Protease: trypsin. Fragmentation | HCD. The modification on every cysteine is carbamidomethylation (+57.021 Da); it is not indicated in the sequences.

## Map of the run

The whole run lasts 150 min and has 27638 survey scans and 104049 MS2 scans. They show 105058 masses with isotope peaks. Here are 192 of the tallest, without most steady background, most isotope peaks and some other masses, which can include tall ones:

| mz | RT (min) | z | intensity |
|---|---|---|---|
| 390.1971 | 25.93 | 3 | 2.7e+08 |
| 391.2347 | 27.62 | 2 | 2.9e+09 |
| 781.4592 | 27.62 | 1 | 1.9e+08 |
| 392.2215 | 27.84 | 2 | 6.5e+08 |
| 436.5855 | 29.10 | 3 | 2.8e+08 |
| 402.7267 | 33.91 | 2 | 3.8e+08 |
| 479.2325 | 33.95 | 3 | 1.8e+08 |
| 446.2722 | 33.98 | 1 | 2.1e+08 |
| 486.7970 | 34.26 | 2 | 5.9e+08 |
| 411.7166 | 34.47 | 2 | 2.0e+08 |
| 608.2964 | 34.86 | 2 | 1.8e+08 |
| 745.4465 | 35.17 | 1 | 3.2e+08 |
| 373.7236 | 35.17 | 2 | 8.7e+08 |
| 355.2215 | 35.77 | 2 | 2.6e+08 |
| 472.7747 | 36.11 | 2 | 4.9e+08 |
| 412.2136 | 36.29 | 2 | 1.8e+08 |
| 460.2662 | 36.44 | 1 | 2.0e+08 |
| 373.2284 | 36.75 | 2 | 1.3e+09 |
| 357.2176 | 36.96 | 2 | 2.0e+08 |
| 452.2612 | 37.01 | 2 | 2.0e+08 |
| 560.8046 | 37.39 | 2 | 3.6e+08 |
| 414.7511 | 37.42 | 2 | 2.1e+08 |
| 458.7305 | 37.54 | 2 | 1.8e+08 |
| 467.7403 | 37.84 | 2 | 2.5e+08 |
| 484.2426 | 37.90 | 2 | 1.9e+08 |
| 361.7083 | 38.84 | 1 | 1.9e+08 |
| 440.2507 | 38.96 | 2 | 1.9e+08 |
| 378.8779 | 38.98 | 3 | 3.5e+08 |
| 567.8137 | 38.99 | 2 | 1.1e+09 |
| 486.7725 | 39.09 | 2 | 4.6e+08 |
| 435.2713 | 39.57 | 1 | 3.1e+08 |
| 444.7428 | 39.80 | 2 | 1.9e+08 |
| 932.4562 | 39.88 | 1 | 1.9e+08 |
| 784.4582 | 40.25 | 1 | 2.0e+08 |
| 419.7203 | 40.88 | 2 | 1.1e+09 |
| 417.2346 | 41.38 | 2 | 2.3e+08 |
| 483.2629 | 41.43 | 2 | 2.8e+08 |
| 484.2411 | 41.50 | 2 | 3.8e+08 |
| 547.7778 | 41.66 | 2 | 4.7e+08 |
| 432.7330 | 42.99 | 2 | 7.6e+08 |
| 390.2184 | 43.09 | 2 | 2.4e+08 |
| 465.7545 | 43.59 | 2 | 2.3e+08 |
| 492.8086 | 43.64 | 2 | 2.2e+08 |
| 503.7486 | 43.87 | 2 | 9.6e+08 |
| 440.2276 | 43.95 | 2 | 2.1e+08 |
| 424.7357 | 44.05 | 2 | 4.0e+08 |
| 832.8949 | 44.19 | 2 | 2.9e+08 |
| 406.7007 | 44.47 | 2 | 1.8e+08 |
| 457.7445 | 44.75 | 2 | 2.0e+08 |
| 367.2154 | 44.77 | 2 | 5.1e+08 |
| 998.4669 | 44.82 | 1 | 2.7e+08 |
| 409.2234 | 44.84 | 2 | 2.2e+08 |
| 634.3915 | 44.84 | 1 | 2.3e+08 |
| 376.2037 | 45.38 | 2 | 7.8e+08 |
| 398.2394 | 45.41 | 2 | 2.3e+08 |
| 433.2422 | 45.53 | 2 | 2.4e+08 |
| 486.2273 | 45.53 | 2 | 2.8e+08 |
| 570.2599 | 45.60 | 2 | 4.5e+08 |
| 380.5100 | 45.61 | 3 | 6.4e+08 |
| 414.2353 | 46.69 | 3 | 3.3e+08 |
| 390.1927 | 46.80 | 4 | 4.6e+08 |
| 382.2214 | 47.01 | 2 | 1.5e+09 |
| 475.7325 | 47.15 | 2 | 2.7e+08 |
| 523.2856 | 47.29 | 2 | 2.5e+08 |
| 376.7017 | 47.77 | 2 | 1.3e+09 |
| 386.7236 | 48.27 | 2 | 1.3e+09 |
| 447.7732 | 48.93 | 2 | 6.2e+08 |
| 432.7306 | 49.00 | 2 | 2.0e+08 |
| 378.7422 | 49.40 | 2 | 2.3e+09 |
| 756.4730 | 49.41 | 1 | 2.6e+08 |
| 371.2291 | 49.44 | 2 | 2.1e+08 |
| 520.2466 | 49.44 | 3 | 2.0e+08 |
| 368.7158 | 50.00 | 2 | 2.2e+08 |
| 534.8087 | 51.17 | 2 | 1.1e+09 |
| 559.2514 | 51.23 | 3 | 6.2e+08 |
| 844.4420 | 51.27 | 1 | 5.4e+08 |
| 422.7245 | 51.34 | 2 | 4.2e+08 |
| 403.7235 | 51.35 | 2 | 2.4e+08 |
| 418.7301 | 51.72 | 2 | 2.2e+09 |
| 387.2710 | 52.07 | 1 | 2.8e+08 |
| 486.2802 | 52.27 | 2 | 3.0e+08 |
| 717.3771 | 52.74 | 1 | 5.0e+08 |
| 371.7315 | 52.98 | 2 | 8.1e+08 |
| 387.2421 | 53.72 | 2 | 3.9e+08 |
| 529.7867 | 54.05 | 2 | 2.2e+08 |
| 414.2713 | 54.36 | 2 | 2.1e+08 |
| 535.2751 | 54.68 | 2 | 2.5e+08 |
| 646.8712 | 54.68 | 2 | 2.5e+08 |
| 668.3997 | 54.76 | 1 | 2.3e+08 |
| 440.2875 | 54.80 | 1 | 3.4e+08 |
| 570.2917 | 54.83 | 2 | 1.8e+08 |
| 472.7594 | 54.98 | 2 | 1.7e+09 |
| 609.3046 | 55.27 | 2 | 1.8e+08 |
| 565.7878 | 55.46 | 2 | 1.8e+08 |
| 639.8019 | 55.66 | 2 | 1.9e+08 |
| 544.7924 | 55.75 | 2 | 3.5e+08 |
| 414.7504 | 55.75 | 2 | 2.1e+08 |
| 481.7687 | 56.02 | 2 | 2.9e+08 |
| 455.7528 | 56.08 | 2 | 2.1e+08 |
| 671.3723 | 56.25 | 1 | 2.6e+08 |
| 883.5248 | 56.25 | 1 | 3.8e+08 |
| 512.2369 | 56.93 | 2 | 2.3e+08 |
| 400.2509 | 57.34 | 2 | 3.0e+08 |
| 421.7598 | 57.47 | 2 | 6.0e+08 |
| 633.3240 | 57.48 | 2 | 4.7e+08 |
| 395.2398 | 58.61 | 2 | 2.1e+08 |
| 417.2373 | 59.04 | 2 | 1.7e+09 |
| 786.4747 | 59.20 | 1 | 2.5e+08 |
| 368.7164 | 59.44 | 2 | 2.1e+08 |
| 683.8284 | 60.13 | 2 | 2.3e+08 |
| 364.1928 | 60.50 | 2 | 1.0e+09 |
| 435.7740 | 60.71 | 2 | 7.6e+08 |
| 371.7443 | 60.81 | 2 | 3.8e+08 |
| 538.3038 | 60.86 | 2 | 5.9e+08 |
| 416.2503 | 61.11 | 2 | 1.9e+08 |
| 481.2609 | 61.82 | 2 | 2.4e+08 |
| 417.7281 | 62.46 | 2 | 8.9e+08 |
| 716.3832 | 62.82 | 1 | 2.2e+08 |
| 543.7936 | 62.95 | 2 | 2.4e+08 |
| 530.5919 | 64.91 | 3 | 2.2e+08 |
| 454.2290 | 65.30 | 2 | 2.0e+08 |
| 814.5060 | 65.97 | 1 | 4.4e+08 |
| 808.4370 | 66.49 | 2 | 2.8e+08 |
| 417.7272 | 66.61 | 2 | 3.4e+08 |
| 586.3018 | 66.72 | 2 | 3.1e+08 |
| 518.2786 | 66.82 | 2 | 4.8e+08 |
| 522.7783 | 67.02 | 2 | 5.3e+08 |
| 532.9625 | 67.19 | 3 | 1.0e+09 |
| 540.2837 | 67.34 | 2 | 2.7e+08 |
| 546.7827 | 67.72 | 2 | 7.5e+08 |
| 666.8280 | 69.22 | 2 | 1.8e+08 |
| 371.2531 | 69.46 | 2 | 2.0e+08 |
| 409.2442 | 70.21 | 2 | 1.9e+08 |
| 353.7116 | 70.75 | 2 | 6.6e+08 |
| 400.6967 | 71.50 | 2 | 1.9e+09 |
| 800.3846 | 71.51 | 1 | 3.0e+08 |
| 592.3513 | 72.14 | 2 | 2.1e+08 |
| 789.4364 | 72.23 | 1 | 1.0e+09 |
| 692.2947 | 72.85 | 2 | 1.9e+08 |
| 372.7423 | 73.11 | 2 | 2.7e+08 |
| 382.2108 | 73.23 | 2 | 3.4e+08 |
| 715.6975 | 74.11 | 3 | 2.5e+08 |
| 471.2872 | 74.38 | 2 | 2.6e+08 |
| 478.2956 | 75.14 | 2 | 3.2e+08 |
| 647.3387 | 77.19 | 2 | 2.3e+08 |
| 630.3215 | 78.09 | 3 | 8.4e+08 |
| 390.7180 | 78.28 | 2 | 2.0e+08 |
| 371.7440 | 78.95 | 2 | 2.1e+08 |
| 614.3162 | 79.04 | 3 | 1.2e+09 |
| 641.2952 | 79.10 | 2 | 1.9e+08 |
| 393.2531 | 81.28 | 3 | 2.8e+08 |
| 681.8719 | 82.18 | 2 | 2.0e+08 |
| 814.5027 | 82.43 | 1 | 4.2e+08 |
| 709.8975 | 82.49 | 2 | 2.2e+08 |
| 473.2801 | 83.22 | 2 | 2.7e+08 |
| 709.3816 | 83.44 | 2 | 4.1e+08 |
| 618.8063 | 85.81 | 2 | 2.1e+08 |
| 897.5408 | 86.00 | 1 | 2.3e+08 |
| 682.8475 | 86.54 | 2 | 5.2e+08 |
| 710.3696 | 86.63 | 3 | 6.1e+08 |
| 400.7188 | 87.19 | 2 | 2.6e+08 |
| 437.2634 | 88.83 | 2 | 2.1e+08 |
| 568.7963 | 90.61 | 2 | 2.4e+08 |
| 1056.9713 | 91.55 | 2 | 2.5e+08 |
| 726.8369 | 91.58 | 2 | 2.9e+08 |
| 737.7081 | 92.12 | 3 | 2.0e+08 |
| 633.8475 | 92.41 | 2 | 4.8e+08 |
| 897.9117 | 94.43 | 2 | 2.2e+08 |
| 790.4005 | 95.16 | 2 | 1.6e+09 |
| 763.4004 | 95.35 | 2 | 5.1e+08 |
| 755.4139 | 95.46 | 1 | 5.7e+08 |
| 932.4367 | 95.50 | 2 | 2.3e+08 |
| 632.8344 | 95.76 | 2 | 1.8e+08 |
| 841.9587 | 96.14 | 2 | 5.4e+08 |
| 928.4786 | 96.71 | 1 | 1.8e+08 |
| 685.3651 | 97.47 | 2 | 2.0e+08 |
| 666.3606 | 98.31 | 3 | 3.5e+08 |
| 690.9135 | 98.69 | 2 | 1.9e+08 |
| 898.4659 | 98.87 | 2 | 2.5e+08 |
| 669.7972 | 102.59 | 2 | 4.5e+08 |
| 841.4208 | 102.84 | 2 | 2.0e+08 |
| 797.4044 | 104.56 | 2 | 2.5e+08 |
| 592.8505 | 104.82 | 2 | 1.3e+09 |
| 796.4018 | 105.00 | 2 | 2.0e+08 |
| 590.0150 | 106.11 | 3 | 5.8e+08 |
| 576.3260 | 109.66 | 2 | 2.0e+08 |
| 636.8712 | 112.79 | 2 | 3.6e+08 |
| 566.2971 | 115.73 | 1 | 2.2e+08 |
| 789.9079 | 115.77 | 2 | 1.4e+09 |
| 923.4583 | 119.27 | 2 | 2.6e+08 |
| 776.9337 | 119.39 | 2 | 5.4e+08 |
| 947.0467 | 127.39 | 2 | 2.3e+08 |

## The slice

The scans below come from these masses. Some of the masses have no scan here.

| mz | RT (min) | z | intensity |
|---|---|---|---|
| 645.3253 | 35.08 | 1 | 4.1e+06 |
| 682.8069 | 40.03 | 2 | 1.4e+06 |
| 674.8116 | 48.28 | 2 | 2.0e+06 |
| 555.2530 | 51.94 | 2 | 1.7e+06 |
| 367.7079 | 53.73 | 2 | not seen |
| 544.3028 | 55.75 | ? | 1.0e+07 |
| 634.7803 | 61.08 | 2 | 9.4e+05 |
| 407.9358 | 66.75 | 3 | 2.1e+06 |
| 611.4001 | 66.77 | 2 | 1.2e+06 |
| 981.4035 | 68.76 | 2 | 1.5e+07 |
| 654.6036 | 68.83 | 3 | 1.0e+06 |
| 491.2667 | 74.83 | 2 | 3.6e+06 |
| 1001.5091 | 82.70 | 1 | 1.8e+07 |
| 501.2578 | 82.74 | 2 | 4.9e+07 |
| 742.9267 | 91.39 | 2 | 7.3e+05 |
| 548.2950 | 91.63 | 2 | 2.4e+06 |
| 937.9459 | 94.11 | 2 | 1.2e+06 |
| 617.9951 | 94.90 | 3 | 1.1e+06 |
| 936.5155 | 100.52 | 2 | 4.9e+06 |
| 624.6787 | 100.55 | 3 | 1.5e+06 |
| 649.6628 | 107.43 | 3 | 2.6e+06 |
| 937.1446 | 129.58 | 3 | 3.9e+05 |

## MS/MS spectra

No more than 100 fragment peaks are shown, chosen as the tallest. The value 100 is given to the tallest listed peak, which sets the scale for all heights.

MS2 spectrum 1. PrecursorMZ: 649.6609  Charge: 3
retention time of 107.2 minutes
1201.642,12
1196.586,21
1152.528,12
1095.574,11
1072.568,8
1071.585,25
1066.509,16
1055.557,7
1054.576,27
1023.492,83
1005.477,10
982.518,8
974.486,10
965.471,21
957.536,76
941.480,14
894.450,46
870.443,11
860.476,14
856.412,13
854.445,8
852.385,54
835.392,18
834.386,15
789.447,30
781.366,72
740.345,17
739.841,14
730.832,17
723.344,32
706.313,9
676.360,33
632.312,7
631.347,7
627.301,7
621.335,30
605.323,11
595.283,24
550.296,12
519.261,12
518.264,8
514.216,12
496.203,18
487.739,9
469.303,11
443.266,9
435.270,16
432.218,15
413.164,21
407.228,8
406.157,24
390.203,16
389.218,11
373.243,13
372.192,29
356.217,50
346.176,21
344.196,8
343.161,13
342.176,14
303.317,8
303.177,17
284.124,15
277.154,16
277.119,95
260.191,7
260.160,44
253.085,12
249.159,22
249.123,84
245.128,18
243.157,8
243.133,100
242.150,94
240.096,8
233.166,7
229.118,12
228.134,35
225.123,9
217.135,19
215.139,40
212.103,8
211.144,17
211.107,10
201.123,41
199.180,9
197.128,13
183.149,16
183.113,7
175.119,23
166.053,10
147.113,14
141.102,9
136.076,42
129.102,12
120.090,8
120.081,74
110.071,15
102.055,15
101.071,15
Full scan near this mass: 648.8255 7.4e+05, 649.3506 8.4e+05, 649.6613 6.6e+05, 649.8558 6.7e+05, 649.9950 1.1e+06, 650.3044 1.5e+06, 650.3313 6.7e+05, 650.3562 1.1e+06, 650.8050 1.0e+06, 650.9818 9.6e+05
Labelled peaks: 175.12 = y1 +R | 303.18 = y2 +Q | 432.22 = y3 +E | 595.28 = y4 +Y | 723.34 = y5 +Q | 852.39 = y6 +E | 965.47 = y7 +L | 1066.51 = y8 +T | 739.84 = y12^2 | 243.13 = b2 +LE | 356.22 = b3 +I | 469.30 = b4 +I | 982.52 = b9 | 1095.57 = b10 +L | 706.31 = y5-NH3 | 834.39 = y6-H2O | 730.83 = y12-H2O^2 | 225.12 = b2-H2O | 215.14 = a2 | 284.12 = internal PGE | 413.16 = internal PGEE | 514.22 = internal PGEET | 627.30 = internal PGEETL | 101.07 = immonium Q | 102.06 = immonium E | 136.08 = immonium Y | 740.35 = y12^2 M+1
Best hit: LEIIPGEETLEQYEQR - confident

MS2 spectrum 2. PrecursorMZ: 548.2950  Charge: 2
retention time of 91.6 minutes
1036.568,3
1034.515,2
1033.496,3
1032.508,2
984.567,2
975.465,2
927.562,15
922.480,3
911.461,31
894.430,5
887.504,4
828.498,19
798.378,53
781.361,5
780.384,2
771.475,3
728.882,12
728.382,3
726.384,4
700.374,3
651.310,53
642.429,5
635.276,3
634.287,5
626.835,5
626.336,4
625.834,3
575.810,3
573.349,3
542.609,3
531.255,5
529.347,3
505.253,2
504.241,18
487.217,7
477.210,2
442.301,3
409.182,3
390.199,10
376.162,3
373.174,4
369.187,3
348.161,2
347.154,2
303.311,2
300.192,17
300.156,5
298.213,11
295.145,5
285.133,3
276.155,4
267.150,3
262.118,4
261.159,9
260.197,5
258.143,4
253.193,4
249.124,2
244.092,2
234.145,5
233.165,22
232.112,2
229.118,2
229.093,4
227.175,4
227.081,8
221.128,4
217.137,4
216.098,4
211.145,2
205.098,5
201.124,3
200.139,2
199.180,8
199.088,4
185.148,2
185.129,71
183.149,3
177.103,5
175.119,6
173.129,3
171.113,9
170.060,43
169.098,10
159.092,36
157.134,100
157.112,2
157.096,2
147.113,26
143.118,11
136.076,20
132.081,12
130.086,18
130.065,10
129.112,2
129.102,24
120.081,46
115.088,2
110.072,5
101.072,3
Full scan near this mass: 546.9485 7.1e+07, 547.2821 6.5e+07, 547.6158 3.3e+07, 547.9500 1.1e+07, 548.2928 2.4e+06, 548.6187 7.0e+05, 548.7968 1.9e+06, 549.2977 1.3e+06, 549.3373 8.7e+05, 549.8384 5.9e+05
Labelled peaks: 147.11 = y1 +K | 276.16 = y2 +E | 390.20 = y3 +N | 504.24 = y4 +N | 651.31 = y5 +F | 798.38 = y6 +F | 911.46 = y7 +L | 185.13 = b2 +AL | 298.21 = b3 +L | 129.10 = y1-H2O | 130.09 = y1-NH3 | 258.14 = y2-H2O | 373.17 = y3-NH3 | 487.22 = y4-NH3 | 634.29 = y5-NH3 | 894.43 = y7-NH3 | 157.13 = a2 | 199.18 = internal LL-CO | 216.10 = internal NE-CO | 227.18 = internal LL | 229.09 = internal NN | 233.17 = internal LF-CO | 244.09 = internal NE | 261.16 = internal LF | 262.12 = internal FN | 267.15 = internal FF-CO | 295.15 = internal FF | 376.16 = internal FNN | 120.08 = immonium F
Best hit: ALLFFNNEK - confident

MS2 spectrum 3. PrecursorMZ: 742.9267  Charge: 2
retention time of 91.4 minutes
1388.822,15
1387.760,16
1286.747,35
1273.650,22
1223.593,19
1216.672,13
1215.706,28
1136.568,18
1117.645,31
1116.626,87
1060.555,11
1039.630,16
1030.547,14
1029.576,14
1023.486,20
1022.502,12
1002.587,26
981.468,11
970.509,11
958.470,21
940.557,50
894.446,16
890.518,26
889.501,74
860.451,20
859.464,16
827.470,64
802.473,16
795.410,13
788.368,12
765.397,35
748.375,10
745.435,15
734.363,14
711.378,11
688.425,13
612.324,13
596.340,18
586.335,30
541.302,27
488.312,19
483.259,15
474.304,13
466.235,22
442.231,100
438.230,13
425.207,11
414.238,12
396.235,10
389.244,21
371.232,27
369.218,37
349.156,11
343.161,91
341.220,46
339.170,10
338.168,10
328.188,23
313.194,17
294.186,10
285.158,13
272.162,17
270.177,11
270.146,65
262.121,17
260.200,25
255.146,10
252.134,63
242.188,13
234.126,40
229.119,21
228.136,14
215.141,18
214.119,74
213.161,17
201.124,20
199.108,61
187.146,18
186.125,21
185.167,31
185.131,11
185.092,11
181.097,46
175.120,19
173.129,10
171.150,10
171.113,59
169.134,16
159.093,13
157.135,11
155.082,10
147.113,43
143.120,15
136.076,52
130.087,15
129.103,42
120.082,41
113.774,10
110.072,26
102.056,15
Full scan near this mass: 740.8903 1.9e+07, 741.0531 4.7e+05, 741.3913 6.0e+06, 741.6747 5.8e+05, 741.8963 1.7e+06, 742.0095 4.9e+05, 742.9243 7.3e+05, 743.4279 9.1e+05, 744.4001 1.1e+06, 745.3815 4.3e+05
Labelled peaks: 147.11 = y1 +K | 260.20 = y2 +I | 389.24 = y3 +E | 488.31 = y4 +V | 688.43 = y6 +SL | 802.47 = y7 +N | 889.50 = y8 +S | 1002.59 = y9 +L | 1116.63 = y10 +N | 1215.71 = y11 +V | 1286.75 = y12 +A | 1387.76 = y13 +T | 199.11 = b2 +PT | 270.15 = b3 +A | 369.22 = b4 +V | 483.26 = b5 +N | 596.34 = b6 +L | 129.10 = y1-H2O | 130.09 = y1-NH3 | 242.19 = y2-H2O | 371.23 = y3-H2O | 181.10 = b2-H2O | 252.13 = b3-H2O | 466.24 = b5-NH3 | 171.11 = a2 | 341.22 = a4 | 272.16 = internal TAV | 285.16 = internal AVN | 414.24 = internal VNLS | 102.06 = immonium E
Best hit: PTAVNLSNSLVEIK - fairly confident

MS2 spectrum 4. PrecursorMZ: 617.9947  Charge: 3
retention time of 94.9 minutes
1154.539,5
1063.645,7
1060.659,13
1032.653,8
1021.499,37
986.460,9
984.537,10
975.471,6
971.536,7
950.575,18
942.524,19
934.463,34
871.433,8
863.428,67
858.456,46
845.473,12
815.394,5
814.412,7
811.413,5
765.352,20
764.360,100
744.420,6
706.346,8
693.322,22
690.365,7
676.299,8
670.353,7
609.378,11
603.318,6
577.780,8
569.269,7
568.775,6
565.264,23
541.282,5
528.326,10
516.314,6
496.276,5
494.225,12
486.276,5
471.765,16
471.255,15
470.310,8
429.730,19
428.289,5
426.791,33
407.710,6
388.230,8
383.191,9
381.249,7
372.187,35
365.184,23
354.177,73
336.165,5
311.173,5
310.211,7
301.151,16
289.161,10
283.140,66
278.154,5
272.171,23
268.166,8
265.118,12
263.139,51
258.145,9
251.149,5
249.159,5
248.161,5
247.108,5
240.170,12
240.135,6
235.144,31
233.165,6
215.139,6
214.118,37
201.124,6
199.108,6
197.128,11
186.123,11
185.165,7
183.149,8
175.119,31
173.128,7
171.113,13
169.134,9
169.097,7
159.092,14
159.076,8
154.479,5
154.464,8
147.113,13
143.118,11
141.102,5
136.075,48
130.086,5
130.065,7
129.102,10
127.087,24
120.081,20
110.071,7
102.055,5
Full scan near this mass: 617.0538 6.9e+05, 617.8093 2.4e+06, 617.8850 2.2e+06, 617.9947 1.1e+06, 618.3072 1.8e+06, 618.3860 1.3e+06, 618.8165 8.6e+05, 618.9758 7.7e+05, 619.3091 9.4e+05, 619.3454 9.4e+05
Labelled peaks: 175.12 = y1 +R | 289.16 = y3 +GG | 388.23 = y4 +V | 603.32 = y6 +NT | 814.41 = y8 +PN | 407.71 = y8^2 | 871.43 = y9 +G | 986.46 = y10 +D | 1154.54 = y12 +PA | 577.78 = y12^2 | 171.11 = b2 +VA | 268.17 = b3 +P | 568.78 = y12-H2O^2 | 569.27 = y12-NH3^2 | 143.12 = a2 | 240.17 = a3 | 120.08 = immonium F
Best hit: VAPVLAFPADGPNNTVGGR - fairly confident

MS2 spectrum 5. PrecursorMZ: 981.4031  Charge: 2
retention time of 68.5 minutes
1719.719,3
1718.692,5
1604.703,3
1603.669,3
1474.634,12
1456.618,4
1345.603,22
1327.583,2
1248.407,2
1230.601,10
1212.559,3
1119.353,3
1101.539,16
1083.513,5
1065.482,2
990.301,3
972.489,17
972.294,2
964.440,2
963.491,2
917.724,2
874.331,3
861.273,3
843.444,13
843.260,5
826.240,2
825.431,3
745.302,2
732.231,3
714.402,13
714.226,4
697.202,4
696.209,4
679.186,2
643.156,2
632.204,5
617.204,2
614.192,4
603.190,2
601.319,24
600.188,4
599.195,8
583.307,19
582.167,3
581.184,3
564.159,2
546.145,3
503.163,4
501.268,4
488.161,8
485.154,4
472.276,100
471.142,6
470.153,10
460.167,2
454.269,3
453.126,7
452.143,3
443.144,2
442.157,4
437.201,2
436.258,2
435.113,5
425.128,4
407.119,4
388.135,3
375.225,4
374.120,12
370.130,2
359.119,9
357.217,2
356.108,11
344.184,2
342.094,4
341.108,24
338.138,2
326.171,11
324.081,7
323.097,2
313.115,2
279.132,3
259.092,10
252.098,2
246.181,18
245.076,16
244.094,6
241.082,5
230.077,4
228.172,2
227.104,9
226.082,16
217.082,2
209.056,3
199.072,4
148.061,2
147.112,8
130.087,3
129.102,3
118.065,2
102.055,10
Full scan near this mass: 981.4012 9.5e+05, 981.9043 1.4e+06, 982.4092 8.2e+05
Labelled peaks: 147.11 = y1 +K | 246.18 = y2 +V | 375.23 = y3 +E | 472.28 = y4 +P | 601.32 = y5 +E | 714.40 = y6 +I | 843.44 = y7 +E | 972.49 = y8 +E | 1101.54 = y9 +E | 1345.60 = y11 +DE | 1474.63 = y12 +E | 1603.67 = y13 +E | 1718.69 = y14 +D | 244.09 = b2 +EN | 359.12 = b3 +D | 488.16 = b4 +E | 617.20 = b5 +E | 732.23 = b6 +D | 861.27 = b7 +E | 1119.35 = b9 +EE | 1248.41 = b10 +E | 129.10 = y1-H2O | 130.09 = y1-NH3 | 228.17 = y2-H2O | 357.22 = y3-H2O | 454.27 = y4-H2O | 583.31 = y5-H2O | 825.43 = y7-H2O | 1083.51 = y9-H2O | 1212.56 = y10-H2O | 1327.58 = y11-H2O | 1456.62 = y12-H2O | 226.08 = b2-H2O | 341.11 = b3-H2O | 342.09 = b3-NH3 | 470.15 = b4-H2O | 471.14 = b4-NH3 | 599.20 = b5-H2O | 714.23 = b6-H2O | 843.26 = b7-H2O | 972.29 = b8-H2O | 102.06 = a1 | 460.17 = a4 | 217.08 = internal DE-CO | 227.10 = internal EP | 230.08 = internal ND | 241.08 = internal EE-H2O | 245.08 = internal DE | 259.09 = internal EE | 326.17 = internal PEV | 356.11 = internal DEE-H2O | 374.12 = internal DEE | 388.14 = internal EEE | 503.16 = internal EEDE
Best hit: ENDEEDEEEEIEPEVK - confident

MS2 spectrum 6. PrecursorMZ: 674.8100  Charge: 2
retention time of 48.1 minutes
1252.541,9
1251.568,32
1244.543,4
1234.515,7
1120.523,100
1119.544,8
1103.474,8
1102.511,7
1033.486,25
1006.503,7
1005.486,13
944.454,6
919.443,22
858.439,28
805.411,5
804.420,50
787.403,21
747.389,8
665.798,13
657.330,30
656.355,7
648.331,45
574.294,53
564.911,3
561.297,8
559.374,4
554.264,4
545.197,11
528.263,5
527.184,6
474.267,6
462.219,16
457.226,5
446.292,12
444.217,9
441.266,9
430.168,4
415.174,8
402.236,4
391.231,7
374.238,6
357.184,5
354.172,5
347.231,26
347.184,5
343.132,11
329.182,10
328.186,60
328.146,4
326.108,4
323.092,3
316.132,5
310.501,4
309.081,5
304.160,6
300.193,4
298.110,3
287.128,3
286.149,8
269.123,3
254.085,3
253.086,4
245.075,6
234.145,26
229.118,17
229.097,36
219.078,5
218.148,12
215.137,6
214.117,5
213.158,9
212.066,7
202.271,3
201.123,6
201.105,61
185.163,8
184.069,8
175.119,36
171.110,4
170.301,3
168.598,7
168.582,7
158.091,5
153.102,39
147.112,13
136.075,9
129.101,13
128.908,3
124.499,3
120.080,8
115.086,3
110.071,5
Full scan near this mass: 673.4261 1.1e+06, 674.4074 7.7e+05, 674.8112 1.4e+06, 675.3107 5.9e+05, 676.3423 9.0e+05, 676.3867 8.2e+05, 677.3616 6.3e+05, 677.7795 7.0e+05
Labelled peaks: 175.12 = y1 +R | 304.16 = y2 +E | 474.27 = y4 +AV | 561.30 = y5 +S | 648.33 = y6 +S | 747.39 = y7 +V | 804.42 = y8 +G | 919.44 = y9 +D | 1033.49 = y10 +N | 1120.52 = y11 +S | 1251.57 = y12 +M | 229.10 = b2 +PM | 316.13 = b3 +S | 430.17 = b4 +N | 545.20 = b5 +D | 158.09 = y1-NH3 | 286.15 = y2-H2O | 787.40 = y8-NH3 | 1102.51 = y11-H2O | 1234.52 = y12-NH3 | 527.18 = b5-H2O | 201.11 = a2 | 665.80 = parent-H2O^2 | 201.12 = internal VE-CO | 219.08 = internal MS | 229.12 = internal VE
Best hit: PMSNDGVSSAVER - confident

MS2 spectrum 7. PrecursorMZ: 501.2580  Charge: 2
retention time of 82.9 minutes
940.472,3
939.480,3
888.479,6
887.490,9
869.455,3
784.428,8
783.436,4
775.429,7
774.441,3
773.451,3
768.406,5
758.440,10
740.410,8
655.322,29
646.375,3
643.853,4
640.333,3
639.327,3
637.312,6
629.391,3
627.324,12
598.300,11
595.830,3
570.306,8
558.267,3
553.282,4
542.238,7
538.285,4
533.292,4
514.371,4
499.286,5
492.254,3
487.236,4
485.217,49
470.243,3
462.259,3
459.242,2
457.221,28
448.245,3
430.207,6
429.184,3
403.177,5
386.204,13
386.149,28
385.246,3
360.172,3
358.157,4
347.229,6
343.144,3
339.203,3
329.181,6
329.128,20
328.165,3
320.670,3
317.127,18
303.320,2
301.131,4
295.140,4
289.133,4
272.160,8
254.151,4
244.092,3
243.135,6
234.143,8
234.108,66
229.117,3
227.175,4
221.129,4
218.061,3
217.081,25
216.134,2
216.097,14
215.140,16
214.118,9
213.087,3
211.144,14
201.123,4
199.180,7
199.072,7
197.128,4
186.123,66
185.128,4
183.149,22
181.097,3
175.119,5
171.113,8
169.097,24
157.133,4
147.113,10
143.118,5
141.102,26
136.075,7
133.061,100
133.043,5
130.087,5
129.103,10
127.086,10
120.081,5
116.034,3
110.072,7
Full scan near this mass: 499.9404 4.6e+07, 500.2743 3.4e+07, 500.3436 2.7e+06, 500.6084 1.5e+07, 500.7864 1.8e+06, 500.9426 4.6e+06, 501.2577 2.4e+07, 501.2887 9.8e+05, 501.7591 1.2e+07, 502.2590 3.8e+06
Labelled peaks: 133.06 = y1 +N | 234.11 = y2 +T | 169.10 = b2 +PA | 329.13 = b3 +C | 386.15 = b4 +G | 485.22 = b5 +V | 598.30 = b6 +I | 655.32 = b7 +G | 768.41 = b8 +L | 869.46 = b9 +T | 116.03 = y1-NH3 | 216.10 = y2-H2O | 217.08 = y2-NH3 | 329.18 = y3-H2O | 386.20 = y4-H2O | 499.29 = y5-H2O | 637.31 = b7-H2O | 141.10 = a2 | 301.13 = a3 | 358.16 = a4 | 457.22 = a5 | 570.31 = a6 | 627.32 = a7 | 740.41 = a8 | 492.25 = parent-H2O^2 | 143.12 = internal IG-CO | 171.11 = internal IG | 197.13 = internal LT-H2O | 215.14 = internal LT | 218.06 = internal CG | 254.15 = internal GLT-H2O | 272.16 = internal GLT | 317.13 = internal CGV | 385.25 = internal IGLT | 133.04 = immonium C(cam)
Best hit: PACGVIGLTN - confident

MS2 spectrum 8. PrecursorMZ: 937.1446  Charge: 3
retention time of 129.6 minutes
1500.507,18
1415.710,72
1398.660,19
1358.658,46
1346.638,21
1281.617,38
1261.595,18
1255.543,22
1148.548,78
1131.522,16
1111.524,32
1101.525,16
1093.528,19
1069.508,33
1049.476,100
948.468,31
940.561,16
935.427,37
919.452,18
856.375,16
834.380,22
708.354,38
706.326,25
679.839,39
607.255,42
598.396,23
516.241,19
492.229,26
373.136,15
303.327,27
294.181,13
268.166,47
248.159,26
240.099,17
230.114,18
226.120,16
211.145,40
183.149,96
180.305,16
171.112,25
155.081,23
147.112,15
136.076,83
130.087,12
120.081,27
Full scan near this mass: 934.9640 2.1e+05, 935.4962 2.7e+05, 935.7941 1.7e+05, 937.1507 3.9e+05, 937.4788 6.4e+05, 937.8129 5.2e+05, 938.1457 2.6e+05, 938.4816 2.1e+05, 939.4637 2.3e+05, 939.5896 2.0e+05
Labelled peaks: 147.11 = y1 +K | 248.16 = y2 +T | 492.23 = y4 +DE | 607.26 = y5 +D | 706.33 = y6 +V | 834.38 = y7 +Q | 935.43 = y8 +T | 1049.48 = y9 +N | 1148.55 = y10 +V | 1358.66 = y12 +PI | 679.84 = y12^2 | 1415.71 = y13 +G | 708.35 = y13^2 | 171.11 = b2 +GL | 268.17 = b3 +P | 1281.62 = b12 | 130.09 = y1-NH3 | 516.24 = y9-H2O^2 | 1131.52 = y10-NH3 | 1398.66 = y13-NH3 | 155.08 = internal GP | 183.15 = internal LP-CO | 211.15 = internal LP | 230.11 = internal TQ | 136.08 = immonium Y
Best hit: GLPIGTSYSLEYLGPIVNTQVDDETK - confident

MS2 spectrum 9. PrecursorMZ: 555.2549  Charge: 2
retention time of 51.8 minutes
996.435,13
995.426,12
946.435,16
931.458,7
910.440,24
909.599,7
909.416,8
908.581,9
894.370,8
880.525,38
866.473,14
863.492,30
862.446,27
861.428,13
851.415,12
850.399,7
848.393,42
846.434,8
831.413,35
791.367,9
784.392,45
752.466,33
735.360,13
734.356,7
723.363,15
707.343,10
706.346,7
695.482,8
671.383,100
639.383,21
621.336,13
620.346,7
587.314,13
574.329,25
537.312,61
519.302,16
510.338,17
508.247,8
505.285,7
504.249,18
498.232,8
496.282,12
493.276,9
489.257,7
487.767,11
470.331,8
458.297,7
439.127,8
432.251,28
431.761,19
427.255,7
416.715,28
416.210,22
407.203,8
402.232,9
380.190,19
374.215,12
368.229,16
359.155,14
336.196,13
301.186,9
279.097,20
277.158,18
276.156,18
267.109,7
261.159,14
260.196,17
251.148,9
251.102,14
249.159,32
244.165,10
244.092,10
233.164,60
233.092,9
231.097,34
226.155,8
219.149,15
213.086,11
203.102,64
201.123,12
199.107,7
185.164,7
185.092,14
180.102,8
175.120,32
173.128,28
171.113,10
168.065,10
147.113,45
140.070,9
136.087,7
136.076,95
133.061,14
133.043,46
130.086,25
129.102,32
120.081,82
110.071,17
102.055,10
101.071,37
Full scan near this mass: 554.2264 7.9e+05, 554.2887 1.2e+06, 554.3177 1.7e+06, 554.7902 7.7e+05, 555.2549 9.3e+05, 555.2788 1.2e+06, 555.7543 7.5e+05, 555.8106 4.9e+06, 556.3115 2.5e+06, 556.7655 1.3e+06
Labelled peaks: 175.12 = y1 +R | 374.22 = y3 +AQ | 574.33 = y5 +SL | 671.38 = y6 +P | 336.20 = y6^2 | 831.41 = y7 +C | 416.21 = y7^2 | 946.44 = y8 +D | 279.10 = b2 +YD | 439.13 = b3 +C | 407.20 = y7-H2O^2 | 251.10 = a2 | 101.07 = immonium Q | 133.04 = immonium C(cam) | 136.08 = immonium Y
Best hit: YDCPSLAQR - confident
Likely interfering peptide: TEQIEHILK, 2+, precursor 555.81. Ions: 147.11 = y1 | 231.10 = b2 | 260.20 = y2 | 359.16 = b3 | 510.34 = y4 | 639.38 = y5 | 752.47 = y6 | 880.53 = y7

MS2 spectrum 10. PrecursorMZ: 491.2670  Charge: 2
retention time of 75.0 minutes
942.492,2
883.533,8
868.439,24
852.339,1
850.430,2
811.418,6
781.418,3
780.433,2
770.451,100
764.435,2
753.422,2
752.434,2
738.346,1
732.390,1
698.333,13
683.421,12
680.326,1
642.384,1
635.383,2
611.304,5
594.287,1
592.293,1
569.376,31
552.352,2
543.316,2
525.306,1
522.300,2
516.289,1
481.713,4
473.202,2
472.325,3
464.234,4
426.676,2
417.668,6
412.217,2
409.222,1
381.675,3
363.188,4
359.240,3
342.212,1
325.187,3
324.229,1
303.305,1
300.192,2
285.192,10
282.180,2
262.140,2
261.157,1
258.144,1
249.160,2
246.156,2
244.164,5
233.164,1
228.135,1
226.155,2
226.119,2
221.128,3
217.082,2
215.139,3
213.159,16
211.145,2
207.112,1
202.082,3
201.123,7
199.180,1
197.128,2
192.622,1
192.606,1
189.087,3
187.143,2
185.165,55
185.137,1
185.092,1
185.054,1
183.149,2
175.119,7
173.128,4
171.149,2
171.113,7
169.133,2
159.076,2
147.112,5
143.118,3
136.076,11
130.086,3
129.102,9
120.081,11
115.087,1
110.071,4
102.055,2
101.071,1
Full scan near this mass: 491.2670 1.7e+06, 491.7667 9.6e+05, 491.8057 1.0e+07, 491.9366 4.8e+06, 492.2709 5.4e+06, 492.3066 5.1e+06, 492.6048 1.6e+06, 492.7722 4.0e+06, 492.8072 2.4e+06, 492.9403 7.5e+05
Labelled peaks: 147.11 = y1 +K | 262.14 = y2 +D | 363.19 = y3 +T | 464.23 = y4 +T | 611.30 = y5 +F | 698.33 = y6 +S | 811.42 = y7 +L | 868.44 = y8 +G | 171.11 = b2 +IG | 129.10 = y1-H2O | 130.09 = y1-NH3 | 680.33 = y6-H2O | 850.43 = y8-H2O | 143.12 = a2 | 120.08 = immonium F
Best hit: IGLSFTTDK - confident

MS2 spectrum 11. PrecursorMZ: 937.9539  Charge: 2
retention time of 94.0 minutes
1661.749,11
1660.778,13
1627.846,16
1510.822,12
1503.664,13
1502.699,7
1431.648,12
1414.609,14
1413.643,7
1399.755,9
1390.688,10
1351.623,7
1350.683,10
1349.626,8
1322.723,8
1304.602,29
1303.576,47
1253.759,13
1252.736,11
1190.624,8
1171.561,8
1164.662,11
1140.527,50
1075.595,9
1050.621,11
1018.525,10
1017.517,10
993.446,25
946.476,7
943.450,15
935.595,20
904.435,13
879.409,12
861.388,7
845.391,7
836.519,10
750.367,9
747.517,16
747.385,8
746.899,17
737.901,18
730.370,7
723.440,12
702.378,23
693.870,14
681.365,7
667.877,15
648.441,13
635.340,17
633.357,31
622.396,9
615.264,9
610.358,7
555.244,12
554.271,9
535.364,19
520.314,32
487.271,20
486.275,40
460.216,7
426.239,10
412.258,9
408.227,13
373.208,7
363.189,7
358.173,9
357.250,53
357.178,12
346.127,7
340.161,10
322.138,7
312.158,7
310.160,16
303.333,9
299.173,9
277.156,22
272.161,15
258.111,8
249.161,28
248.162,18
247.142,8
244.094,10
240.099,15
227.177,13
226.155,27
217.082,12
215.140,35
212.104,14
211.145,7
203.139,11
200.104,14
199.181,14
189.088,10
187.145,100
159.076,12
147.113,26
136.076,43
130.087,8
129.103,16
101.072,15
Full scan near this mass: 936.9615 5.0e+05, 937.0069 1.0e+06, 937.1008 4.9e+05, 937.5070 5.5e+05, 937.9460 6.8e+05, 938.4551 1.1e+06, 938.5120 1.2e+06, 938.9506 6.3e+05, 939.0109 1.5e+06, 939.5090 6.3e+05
Labelled peaks: 147.11 = y1 +K | 357.25 = y3 +PI | 520.31 = y4 +Y | 635.34 = y5 +D | 750.37 = y6 +D | 879.41 = y7 +E | 993.45 = y8 +N | 1140.53 = y9 +F | 1303.58 = y10 +Y | 1431.65 = y11 +Q | 215.14 = b2 +TI | 272.16 = b3 +G | 373.21 = b4 +T | 129.10 = y1-H2O | 130.09 = y1-NH3 | 1413.64 = y11-H2O | 1414.61 = y11-NH3 | 426.24 = b5-H2O | 187.15 = a2 | 358.17 = internal GTAQ | 101.07 = immonium Q | 136.08 = immonium Y
Best hit: TIGTAQYFNEDDYPIK - fairly confident

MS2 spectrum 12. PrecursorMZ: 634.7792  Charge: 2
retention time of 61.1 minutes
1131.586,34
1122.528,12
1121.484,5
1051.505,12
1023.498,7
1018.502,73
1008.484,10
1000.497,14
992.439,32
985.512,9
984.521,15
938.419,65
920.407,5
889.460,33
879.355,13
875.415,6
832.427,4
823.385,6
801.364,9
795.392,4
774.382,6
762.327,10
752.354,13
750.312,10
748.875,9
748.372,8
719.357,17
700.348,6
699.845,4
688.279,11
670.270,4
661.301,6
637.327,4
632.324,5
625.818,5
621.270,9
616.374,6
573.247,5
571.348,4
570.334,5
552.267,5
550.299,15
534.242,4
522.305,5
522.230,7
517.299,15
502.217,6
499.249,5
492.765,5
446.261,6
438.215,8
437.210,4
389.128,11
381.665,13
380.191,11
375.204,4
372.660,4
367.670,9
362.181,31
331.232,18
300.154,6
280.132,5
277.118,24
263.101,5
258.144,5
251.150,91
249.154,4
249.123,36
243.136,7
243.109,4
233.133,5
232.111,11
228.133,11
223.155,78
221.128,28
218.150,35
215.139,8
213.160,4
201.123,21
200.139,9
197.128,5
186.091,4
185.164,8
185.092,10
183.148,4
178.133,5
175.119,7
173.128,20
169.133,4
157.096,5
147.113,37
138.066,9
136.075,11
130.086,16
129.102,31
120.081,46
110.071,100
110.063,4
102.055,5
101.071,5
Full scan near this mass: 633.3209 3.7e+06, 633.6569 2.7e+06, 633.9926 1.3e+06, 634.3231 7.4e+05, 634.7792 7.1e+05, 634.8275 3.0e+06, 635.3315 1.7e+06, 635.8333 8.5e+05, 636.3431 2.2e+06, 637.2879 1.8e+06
Labelled peaks: 147.11 = y1 +K | 621.27 = y5 | 750.31 = y6 +E | 879.36 = y7 +E | 992.44 = y8 +L | 1121.48 = y9 +E | 277.12 = b2 +FE | 129.10 = y1-H2O | 130.09 = y1-NH3 | 258.14 = y2-H2O | 502.22 = y4-H2O | 249.12 = a2 | 102.06 = immonium E | 120.08 = immonium F
Best hit: FELEETDEEK - fairly confident

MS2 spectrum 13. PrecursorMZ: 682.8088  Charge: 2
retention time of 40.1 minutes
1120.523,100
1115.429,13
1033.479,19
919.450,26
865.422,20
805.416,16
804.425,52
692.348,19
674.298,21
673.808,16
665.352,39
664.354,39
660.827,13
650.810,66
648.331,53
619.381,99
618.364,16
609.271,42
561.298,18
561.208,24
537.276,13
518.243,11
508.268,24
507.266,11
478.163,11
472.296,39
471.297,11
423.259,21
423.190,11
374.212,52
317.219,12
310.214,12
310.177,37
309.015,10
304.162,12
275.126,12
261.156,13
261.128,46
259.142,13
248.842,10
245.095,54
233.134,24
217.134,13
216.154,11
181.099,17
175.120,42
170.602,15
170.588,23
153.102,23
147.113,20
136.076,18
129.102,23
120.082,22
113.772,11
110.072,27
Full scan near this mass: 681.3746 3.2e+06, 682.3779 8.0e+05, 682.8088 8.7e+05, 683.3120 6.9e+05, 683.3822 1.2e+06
Against scan 6, the neutral mass is about 16.00 Da heavier. The peaks in common include scan 6's y1, y2, y5, y6, y8, y9 and y11. Moved by the same mass: that scan's b2 to 245.10.
Labelled peaks: 175.12 = y1 +R | 304.16 = y2 +E | 561.30 = y5 +SAV | 648.33 = y6 +S | 804.43 = y8 +GV | 919.45 = y9 +D | 1120.52 = y11 +SN | 245.10 = b2 +PM(+15.99) | 181.10 = b2-CH4SO | 650.81 = parent-CH4SO^2 | 673.81 = parent-H2O^2 | 674.30 = parent-NH3^2
Best hit: PM(+15.99)SNDGVSSAVER - confident

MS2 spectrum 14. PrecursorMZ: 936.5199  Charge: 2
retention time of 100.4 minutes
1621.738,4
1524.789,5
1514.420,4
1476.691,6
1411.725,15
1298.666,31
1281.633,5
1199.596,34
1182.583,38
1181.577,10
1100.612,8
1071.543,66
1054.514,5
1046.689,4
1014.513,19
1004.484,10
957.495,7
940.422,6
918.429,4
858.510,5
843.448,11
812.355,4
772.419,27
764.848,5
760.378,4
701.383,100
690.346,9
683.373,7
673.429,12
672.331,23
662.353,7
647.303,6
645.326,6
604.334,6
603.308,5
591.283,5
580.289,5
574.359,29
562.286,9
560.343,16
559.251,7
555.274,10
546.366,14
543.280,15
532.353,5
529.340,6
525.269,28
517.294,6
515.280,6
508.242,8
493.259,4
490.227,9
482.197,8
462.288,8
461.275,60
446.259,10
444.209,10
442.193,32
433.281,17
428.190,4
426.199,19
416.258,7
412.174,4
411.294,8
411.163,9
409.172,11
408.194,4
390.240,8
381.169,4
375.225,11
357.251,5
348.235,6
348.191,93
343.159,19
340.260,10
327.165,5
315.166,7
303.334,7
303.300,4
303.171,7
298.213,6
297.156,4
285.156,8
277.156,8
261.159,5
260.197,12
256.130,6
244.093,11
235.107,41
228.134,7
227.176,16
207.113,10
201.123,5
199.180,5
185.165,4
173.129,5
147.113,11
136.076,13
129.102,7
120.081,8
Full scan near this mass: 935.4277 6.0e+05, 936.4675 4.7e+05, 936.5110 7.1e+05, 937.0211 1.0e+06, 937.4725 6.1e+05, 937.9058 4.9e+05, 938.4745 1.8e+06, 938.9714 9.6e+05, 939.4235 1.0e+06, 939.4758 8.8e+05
Labelled peaks: 147.11 = y1 +K | 260.20 = y2 +I | 375.23 = y3 +D | 446.26 = y4 +A | 517.29 = y5 +A | 604.33 = y6 +S | 701.38 = y7 +P | 772.42 = y8 +A | 843.45 = y9 +A | 957.50 = y10 +N | 1014.51 = y11 +G | 1071.54 = y12 +G | 1199.60 = y13 +Q | 1298.67 = y14 +V | 235.11 = b2 +AY | 348.19 = b3 +L | 461.28 = b4 +L | 574.36 = b5 +L | 673.43 = b6 +V | 858.51 = b8 +QG | 1100.61 = b11 +GNA | 129.10 = y1-H2O | 683.37 = y7-H2O | 1054.51 = y12-NH3 | 1181.58 = y13-H2O | 1182.58 = y13-NH3 | 1281.63 = y14-NH3 | 207.11 = a2 | 433.28 = a4 | 546.37 = a5 | 199.18 = internal LL-CO | 227.18 = internal LL | 228.13 = internal VQ | 256.13 = internal APS | 277.16 = internal YL | 285.16 = internal VQG | 327.17 = internal AAPS | 340.26 = internal LLL | 390.24 = internal YLL | 442.19 = internal PSAAD | 555.27 = internal PSAADI | 136.08 = immonium Y
Best hit: AYLLLVQGGNAAPSAADIK - confident

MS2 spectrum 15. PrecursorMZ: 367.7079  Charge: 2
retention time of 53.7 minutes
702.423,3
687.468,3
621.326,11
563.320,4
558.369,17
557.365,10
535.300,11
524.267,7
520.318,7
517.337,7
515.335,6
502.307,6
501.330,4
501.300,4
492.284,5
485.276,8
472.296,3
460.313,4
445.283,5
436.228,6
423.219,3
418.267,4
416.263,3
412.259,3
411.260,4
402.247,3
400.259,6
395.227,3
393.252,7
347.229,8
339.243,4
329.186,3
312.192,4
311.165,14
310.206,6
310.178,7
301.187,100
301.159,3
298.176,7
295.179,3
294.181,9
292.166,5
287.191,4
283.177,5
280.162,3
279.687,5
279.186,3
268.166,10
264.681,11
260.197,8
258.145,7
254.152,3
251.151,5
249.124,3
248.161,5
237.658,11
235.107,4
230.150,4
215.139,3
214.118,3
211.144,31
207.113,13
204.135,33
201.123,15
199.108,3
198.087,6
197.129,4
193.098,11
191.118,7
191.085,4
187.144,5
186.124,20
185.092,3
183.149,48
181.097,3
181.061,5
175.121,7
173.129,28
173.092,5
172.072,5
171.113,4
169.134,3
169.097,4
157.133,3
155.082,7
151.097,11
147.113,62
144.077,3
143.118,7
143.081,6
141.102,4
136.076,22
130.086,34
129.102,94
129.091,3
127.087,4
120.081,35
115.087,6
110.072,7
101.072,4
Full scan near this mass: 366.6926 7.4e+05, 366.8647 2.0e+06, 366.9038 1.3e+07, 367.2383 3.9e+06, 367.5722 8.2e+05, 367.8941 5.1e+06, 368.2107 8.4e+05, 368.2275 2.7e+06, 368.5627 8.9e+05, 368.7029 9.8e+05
Labelled peaks: none made
Best hit: no peptide assigned

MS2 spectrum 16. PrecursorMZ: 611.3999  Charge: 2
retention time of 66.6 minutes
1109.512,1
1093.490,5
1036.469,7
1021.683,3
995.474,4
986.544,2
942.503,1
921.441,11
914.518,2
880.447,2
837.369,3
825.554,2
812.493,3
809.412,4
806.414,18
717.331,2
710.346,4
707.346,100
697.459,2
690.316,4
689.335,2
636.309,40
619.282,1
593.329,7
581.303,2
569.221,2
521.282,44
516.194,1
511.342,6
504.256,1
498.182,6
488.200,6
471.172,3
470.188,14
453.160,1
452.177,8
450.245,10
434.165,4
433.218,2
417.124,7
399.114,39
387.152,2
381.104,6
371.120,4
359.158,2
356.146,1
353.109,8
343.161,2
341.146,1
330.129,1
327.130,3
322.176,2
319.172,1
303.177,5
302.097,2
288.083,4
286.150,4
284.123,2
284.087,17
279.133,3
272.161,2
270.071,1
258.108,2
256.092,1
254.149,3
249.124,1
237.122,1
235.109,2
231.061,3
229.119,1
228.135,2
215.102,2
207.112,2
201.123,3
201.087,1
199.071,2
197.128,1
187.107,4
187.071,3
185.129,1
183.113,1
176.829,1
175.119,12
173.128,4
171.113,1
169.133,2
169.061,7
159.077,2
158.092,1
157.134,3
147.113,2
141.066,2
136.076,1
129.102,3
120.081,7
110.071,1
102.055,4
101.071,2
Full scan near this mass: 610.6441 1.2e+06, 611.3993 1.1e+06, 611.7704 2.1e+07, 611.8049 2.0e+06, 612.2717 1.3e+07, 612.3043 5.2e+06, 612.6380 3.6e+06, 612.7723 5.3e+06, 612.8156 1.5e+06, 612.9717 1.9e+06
Labelled peaks: 147.11 = y1 +K | 697.46 = y6 | 825.55 = y7 +K | 1021.68 = y9 +PV | 511.34 = y9^2 | 201.12 = b2 +TV | 129.10 = y1-H2O | 183.11 = b2-H2O | 173.13 = a2 | 101.07 = immonium Q
Best hit: TVPVKPLQLVK - fairly confident

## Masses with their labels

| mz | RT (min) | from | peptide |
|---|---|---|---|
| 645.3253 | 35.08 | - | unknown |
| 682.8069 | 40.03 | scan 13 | PM(+15.99)SNDGVSSAVER |
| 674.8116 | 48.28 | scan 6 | PMSNDGVSSAVER |
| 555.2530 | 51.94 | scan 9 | YDCPSLAQR |
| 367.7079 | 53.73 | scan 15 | unknown |
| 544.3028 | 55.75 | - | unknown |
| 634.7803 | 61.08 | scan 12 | FELEETDEEK |
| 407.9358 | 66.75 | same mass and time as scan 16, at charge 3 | TVPVKPLQLVK |
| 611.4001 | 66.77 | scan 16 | TVPVKPLQLVK |
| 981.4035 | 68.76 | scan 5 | ENDEEDEEEEIEPEVK |
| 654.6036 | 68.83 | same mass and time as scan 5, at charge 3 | ENDEEDEEEEIEPEVK |
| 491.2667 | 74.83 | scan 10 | IGLSFTTDK |
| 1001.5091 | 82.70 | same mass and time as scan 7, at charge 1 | PACGVIGLTN |
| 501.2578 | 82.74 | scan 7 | PACGVIGLTN |
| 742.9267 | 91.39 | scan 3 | PTAVNLSNSLVEIK |
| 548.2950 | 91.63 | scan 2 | ALLFFNNEK |
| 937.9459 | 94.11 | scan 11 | TIGTAQYFNEDDYPIK |
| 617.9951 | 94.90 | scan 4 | VAPVLAFPADGPNNTVGGR |
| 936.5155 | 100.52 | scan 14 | AYLLLVQGGNAAPSAADIK |
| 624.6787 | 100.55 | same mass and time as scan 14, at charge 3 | AYLLLVQGGNAAPSAADIK |
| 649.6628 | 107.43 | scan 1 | LEIIPGEETLEQYEQR |
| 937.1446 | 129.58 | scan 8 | GLPIGTSYSLEYLGPIVNTQVDDETK |